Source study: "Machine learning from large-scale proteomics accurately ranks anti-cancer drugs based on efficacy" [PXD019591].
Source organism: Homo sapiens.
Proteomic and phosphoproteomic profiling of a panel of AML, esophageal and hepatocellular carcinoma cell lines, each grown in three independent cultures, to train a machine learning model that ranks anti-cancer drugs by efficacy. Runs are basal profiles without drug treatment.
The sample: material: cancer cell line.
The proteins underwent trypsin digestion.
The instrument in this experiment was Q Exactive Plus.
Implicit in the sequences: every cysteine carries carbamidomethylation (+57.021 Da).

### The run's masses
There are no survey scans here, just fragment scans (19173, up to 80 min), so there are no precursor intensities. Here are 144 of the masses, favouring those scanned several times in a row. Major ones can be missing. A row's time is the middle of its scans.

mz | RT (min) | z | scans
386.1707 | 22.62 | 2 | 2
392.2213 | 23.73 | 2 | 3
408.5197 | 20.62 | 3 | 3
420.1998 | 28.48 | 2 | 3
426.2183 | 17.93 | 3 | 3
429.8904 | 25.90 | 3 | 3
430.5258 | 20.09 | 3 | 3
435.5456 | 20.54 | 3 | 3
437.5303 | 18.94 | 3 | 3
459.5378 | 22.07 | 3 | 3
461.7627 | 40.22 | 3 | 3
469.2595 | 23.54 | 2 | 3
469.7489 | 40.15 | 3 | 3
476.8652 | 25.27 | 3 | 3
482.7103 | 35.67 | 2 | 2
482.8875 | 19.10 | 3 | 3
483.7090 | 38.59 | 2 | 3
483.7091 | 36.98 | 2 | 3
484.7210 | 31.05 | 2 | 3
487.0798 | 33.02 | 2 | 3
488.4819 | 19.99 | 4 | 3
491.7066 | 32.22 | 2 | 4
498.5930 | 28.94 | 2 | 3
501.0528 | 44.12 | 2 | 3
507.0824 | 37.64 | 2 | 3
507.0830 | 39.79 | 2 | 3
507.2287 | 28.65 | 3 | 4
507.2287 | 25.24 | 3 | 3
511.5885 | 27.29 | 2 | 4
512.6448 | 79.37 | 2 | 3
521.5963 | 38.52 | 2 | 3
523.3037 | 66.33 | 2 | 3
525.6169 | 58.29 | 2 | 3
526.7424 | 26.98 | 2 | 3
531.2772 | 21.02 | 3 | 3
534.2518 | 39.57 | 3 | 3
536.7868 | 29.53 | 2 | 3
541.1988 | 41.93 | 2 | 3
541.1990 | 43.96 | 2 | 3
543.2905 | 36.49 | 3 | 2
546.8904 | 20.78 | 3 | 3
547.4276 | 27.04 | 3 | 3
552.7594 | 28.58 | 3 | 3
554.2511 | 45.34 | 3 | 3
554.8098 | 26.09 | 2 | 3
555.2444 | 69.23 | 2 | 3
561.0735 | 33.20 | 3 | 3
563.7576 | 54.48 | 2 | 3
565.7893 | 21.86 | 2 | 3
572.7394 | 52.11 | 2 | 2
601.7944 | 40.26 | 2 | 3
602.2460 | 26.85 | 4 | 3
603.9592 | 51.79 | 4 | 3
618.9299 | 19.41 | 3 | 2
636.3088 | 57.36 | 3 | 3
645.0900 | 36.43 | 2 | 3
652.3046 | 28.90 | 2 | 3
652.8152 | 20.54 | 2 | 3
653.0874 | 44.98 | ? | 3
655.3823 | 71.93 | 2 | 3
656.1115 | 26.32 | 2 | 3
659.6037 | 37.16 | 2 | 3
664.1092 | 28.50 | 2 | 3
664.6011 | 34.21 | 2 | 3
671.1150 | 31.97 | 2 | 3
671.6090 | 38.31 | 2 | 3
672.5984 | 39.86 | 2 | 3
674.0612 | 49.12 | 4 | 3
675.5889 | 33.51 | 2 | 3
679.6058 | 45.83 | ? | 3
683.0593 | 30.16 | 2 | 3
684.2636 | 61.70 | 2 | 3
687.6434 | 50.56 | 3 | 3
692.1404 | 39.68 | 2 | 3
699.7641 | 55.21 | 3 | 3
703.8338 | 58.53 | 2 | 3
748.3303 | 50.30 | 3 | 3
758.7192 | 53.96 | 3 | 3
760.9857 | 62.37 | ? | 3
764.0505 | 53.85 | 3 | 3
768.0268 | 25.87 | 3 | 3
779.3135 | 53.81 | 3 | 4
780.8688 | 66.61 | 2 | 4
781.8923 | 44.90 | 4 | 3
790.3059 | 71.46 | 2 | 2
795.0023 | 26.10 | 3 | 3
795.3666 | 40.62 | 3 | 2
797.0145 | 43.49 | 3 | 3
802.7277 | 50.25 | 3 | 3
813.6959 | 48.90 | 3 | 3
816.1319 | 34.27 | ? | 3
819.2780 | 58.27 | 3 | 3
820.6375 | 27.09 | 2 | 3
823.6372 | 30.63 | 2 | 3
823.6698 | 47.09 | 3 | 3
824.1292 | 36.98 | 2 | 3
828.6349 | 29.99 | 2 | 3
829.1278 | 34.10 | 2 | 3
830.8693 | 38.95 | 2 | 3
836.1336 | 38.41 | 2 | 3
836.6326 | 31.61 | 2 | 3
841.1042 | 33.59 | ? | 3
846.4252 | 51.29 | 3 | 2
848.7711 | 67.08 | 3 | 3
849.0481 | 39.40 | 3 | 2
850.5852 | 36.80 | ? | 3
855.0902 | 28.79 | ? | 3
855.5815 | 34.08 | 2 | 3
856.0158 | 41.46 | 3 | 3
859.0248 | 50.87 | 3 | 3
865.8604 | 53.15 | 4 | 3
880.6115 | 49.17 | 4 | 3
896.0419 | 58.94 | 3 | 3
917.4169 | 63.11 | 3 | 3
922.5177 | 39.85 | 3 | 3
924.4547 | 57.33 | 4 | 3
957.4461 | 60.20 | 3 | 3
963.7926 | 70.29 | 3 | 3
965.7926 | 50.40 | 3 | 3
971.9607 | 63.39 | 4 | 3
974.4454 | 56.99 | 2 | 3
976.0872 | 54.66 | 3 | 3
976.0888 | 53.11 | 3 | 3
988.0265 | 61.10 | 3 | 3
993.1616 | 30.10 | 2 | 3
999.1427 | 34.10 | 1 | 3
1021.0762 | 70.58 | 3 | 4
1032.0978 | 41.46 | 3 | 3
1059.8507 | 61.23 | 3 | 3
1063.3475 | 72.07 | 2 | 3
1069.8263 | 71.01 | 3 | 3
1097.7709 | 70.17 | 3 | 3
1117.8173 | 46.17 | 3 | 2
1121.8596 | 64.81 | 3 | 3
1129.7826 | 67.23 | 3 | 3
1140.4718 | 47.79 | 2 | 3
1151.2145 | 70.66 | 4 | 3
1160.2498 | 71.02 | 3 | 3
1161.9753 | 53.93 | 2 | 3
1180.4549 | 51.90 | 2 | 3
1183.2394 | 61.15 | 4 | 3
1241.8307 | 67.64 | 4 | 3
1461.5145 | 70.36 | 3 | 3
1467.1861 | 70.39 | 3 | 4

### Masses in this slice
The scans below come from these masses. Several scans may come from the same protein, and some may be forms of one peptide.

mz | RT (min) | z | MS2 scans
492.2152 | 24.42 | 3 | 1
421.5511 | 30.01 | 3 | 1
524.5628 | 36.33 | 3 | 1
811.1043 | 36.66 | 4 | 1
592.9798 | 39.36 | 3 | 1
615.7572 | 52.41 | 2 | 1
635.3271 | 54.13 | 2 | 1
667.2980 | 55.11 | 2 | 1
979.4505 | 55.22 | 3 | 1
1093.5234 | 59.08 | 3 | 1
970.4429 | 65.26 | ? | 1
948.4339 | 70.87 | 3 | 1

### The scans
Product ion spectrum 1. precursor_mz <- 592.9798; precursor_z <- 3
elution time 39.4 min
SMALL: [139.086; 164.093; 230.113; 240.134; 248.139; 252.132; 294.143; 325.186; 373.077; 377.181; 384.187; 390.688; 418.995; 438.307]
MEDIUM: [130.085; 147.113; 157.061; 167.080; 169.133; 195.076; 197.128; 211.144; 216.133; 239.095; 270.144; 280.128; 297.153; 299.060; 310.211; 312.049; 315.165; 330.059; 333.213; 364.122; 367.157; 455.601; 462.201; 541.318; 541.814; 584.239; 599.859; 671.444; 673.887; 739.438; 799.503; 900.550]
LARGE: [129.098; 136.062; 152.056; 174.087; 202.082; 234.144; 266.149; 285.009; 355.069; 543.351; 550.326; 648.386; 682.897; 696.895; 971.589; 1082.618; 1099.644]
Peak identities:
147.113  y1+
234.144  y2+
333.213  y3+
543.351  y5+
671.444  y6+
799.503  y7+
900.550  y8+
971.589  y9+
1099.644  y10+
550.326  y10++
599.859  y11++
648.386  y12++
202.082  b2+
315.165  b3+
130.085  y1-NH3+
216.133  y2-H2O+
1082.618  y10-NH3+
541.318  y10-H2O++
541.814  y10-NH3++
682.897  y13-H3PO4++
739.438  y14-H3PO4++
297.153  b3-H2O+
384.187  b4-H3PO4+
174.087  a2+
169.133  PV-CO internal
197.128  PV internal
211.144  PL internal
230.113  TQ internal
310.211  PLV internal
325.186  PVQ internal
438.307  KPLV internal
Sequence: NSLS[Phospho]PVQATQKPLVSK (very strong)
From: Ladinin-1 (LAD1, O00515)

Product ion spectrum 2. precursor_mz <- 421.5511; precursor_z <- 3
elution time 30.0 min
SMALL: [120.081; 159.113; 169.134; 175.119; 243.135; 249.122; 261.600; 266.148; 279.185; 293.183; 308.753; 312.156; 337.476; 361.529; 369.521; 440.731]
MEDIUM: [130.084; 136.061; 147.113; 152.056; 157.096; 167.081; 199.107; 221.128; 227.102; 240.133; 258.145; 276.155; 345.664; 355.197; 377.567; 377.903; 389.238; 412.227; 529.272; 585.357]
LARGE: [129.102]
Peak identities:
147.113  y1+
276.155  y2+
389.238  y3+
585.357  y5+
293.183  y5++
440.731  y7++
369.521  y9+++
157.096  b2+
130.084  y1-NH3+
258.145  y2-H2O+
129.102  a2+
199.107  PE-CO internal
227.102  PE internal
243.135  LE internal
355.197  PEK internal
Sequence: GVPEKS[Phospho]PVLEK (very strong)
From: Ladinin-1 (LAD1, O00515)

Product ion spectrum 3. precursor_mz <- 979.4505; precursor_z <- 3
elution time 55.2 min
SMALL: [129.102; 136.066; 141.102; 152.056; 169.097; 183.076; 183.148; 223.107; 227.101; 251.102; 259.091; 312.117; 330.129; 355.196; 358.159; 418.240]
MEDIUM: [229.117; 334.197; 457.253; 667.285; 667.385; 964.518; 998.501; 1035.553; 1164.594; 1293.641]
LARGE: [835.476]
Peak identities:
457.253  y4+
667.385  y6+
334.197  y6++
835.476  y8+
418.240  y8++
964.518  y9+
1035.553  y10+
1164.594  y11+
1293.641  y12+
251.102  b2+
667.285  b12-H3PO4++
223.107  a2+
141.102  PA-CO internal
169.097  PA internal
227.101  EP internal
229.117  EV internal
259.091  EE internal
312.117  EEA-H2O internal
330.129  EEA internal
355.196  PEK internal
358.159  VEE internal
Sequence: SYS[Phospho]EPEKMNEVGIVEEAEPAPLGPQR (strong); alternatively S[Phospho]YSEPEKMNEVGIVEEAEPAPLGPQR (very weak)
These differ only in where the modification sits.
From: Protein Shroom3 (SHROOM3, Q8TF72)

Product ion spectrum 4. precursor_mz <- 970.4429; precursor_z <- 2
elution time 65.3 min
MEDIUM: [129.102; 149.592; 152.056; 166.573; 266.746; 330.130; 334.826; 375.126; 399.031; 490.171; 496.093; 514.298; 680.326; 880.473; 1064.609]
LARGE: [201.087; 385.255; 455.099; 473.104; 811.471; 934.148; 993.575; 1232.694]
Peak identities:
385.255  y3+
514.298  y4+
811.471  y7+
201.087  b2+
330.130  b3+
993.575  y9-H3PO4+
1064.609  y10-H3PO4+
1232.694  y12-H3PO4+
680.326  b7-H3PO4+
Sequence: AEELS[Phospho]PAALS[Phospho]PSLEPIR (very strong)
From: Rho guanine nucleotide exchange factor 5 (ARHGEF5, Q12774)

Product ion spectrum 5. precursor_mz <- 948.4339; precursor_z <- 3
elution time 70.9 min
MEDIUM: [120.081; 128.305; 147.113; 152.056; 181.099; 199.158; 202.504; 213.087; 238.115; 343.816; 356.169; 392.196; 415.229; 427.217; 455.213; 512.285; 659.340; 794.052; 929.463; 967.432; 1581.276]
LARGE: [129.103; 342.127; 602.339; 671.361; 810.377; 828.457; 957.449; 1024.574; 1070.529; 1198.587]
Peak identities:
147.113  y1+
392.196  y3+
967.432  y8+
213.087  b2+
342.127  b3+
455.213  b4+
810.377  b7+
957.449  b8+
1070.529  b9+
1198.587  b10+
129.103  y1-H2O+
427.217  a4+
356.169  FAH internal
415.229  SAQK internal
512.285  PSAQK internal
120.081  imm(F)
Sequence: [Gln->pyro-Glu]-QTELFAHFIQPSAQKS[Phospho]PTS[Phospho]PLNMK (strong); alternatively [Gln->pyro-Glu]-QTELFAHFIQPS[Phospho]AQKSPTS[Phospho]PLNMK (very weak)
These differ only in where the modification sits.
From: SWI/SNF-related matrix-associated actin-dependent regulator of chromatin subfamily A member 1 (SMARCA1, P28370)

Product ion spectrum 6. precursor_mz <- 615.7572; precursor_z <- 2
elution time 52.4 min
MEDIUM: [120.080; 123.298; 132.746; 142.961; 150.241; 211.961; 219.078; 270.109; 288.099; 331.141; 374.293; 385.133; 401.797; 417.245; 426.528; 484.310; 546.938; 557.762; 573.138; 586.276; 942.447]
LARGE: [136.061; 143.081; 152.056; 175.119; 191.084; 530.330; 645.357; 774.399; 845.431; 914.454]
Peak identities:
175.119  y1+
417.245  y3+
530.330  y4+
645.357  y5+
774.399  y6+
845.431  y7+
219.078  b2+
914.454  y8-H3PO4+
288.099  b3-H3PO4+
191.084  a2+
Sequence: SMS[Phospho]AEDLLER (very strong)
From: Protein Shroom3 (SHROOM3, Q8TF72)

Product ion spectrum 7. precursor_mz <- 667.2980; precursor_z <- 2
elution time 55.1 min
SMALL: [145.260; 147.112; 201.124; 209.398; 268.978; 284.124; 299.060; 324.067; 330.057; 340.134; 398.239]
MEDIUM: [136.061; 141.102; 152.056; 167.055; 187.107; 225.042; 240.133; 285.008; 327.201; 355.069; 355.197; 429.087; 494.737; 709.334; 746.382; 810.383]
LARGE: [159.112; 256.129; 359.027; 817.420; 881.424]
Peak identities:
147.112  y1+
709.334  y6+
810.383  y7+
881.424  y8+
187.107  b2+
746.382  y7-CH4SO+
817.420  y8-CH4SO+
256.129  b3-H3PO4+
355.197  b4-H3PO4+
159.112  a2+
Sequence: SVS[Phospho]VATGLNM[Oxidation]MK (weak); alternatively SVS[Phospho]VATGLNMM[Oxidation]K (weak)
These differ only in where the modification sits.
From: BAR/IMD domain-containing adapter protein 2-like 1 (BAIAP2L1, Q9UHR4)

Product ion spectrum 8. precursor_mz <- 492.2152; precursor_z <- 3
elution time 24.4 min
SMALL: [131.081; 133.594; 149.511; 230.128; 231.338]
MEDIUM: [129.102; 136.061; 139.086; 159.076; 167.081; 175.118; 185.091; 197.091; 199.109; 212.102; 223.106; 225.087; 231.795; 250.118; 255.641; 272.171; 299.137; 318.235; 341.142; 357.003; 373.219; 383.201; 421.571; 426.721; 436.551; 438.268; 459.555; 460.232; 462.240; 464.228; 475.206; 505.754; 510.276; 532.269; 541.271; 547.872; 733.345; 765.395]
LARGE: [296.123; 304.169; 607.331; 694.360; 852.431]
Peak identities:
175.118  y1+
272.171  y2+
373.219  y3+
510.276  y4+
255.641  y4++
607.331  y5+
304.169  y5++
694.360  y6+
765.395  y7+
383.201  y7++
852.431  y8+
426.721  y8++
462.240  y9++
505.754  y10++
541.271  y11++
436.551  y13+++
532.269  y11-H2O++
167.081  b2-H3PO4+
296.123  b3-H3PO4+
459.555  p-H3PO4+++
131.081  AS-CO internal
159.076  AS internal
185.091  SP internal
199.109  TP internal
Sequence: S[Phospho]PEASASASPHTPR (very strong)
From: Protein Shroom3 (SHROOM3, Q8TF72)

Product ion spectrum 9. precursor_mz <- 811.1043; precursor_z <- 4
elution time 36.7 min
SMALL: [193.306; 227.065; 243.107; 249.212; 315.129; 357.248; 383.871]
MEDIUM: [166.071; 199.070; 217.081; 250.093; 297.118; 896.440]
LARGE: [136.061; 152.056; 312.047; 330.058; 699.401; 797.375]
Peak identities:
357.248  y3+
797.375  y7+
896.440  y8+
315.129  b3+
699.401  y7-H3PO4+
297.118  b3-H2O+
Sequence: EANLQQNEEKN[Deamidated]HSDSSTSESEVS[Phospho]SVSPLK (very weak); alternatively EANLQQN[Deamidated]EEKNHSDSSTSESEVS[Phospho]SVSPLK (very weak); alternatively EANLQQNEEKNHSDSSTSESEVSSVS[Phospho]PLK via the M+1 peak (very weak); alternatively EANLQQ[Deamidated]NEEKNHSDSSTSESEVS[Phospho]SVSPLK (very weak)
From: Serine/threonine-protein phosphatase 4 regulatory subunit 2 (PPP4R2, Q9NY27), if the peptide is right

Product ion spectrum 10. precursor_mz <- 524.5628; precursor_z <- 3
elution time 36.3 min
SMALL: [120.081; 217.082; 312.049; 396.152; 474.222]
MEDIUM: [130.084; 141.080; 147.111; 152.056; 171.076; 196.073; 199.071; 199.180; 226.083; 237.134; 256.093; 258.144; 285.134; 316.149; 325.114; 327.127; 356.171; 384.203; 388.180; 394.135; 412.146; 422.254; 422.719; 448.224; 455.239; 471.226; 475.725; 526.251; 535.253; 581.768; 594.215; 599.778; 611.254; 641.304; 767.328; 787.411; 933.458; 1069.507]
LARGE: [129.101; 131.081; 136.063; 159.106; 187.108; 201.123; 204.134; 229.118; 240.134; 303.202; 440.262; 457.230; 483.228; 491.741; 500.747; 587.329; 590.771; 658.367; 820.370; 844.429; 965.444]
Peak identities:
147.111  y1+
204.134  y2+
303.202  y3+
440.262  y4+
587.329  y5+
658.367  y6+
787.411  y7+
844.429  y8+
422.719  y8++
258.144  b3+
474.222  b5+
129.101  y1-H2O+
130.084  y1-NH3+
187.108  y2-NH3+
422.254  y4-H2O+
457.230  y9-H3PO4++
500.747  y10-H3PO4++
240.134  b3-H2O+
131.081  a2+
316.149  SVE internal
356.171  AFH internal
384.203  FHV internal
455.239  AFHV internal
120.081  imm(F)
Sequence: ASVESSS[Phospho]GEAFHVGK (strong); alternatively ASVESS[Phospho]SGEAFHVGK (very weak)
These differ only in where the modification sits.
From: Alpha-2-HS-glycoprotein (AHSG, P12763, Bos taurus), a common contaminant

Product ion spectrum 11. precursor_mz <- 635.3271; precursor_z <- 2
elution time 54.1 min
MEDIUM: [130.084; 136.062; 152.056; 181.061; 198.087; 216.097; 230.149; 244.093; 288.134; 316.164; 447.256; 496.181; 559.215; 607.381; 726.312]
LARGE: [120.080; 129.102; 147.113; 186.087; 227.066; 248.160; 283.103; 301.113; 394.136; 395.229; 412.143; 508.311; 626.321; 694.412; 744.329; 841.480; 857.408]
Peak identities:
147.113  y1+
248.160  y2+
395.229  y3+
508.311  y4+
607.381  y5+
694.412  y6+
841.480  y7+
244.093  b2+
301.113  b3+
129.102  y1-H2O+
130.084  y1-NH3+
230.149  y2-H2O+
227.066  b2-NH3+
283.103  b3-H2O+
412.143  b4-NH3+
559.215  b5-NH3+
744.329  b7-H2O+
857.408  b8-H2O+
216.097  a2+
626.321  p-H2O++
186.087  GQ internal
447.256  FSVL internal
120.080  imm(F)
Sequence: QDGQFSVLFTK (very strong)
From: Alpha-2-HS-glycoprotein (AHSG, P12763, Bos taurus), a common contaminant

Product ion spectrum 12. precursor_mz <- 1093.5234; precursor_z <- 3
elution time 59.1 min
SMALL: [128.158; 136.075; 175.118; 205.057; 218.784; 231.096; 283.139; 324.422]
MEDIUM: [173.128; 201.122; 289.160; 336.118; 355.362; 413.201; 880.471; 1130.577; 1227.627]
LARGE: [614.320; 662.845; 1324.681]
Peak identities:
175.118  y1+
289.160  y2+
1130.577  y10+
1227.627  y11+
614.320  y11++
1324.681  y12+
662.845  y12++
880.471  y16++
201.122  b2+
413.201  b4-H2O+
173.128  a2+
231.096  TE internal
Sequence: SLTEISTDFDRSS[Phospho]PPLQPPPVNSLTTENR (weak); alternatively SLTEIS[Phospho]TDFDRSSPPLQPPPVNSLTTENR (very weak); alternatively SLTEISTDFDRS[Phospho]SPPLQPPPVNSLTTENR (very weak); alternatively SLT[Phospho]EISTDFDRSSPPLQPPPVNSLTTENR (very weak)
These differ only in where the modification sits.
From: Ubiquitin carboxyl-terminal hydrolase CYLD (CYLD, Q9NQC7), if the peptide is right

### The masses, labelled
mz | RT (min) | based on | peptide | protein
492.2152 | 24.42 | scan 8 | S[Phospho]PEASASASPHTPR | SHROOM3
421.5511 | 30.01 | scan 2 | GVPEKS[Phospho]PVLEK | LAD1
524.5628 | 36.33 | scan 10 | ASVESSS[Phospho]GEAFHVGK (site uncertain) | AHSG of Bos taurus, a contaminant
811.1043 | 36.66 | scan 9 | EANLQQNEEKN[Deamidated]HSDSSTSESEVS[Phospho]SVSPLK (only a guess) | PPP4R2, if the peptide is right
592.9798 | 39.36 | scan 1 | NSLS[Phospho]PVQATQKPLVSK | LAD1
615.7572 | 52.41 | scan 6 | SMS[Phospho]AEDLLER | SHROOM3
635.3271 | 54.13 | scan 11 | QDGQFSVLFTK | AHSG of Bos taurus, a contaminant
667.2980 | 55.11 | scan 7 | SVS[Phospho]VATGLNM[Oxidation]MK (site uncertain) | BAIAP2L1
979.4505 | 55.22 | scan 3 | SYS[Phospho]EPEKMNEVGIVEEAEPAPLGPQR (site uncertain) | SHROOM3
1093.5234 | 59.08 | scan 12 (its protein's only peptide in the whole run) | SLTEISTDFDRSS[Phospho]PPLQPPPVNSLTTENR (uncertain) | CYLD, if the peptide is right (rests on one peptide)
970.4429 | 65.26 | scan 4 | AEELS[Phospho]PAALS[Phospho]PSLEPIR | ARHGEF5
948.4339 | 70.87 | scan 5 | [Gln->pyro-Glu]-QTELFAHFIQPSAQKS[Phospho]PTS[Phospho]PLNMK (site uncertain) | SMARCA1

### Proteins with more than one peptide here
- Scans 1 and 2: 2 peptides of Ladinin-1 (LAD1, O00515). These scans cover residues 120-135 and 172-182 of its 517 residues.
- Scans 3, 6 and 8: 3 peptides of Protein Shroom3 (SHROOM3, Q8TF72). These scans cover residues 970-983, 1019-1044 and 1219-1228 of its 1996 residues.
- Scans 10 and 11: 2 peptides of Alpha-2-HS-glycoprotein (AHSG, P12763, Bos taurus), a common contaminant. These scans cover residues 121-131 and 319-333 of its 359 residues.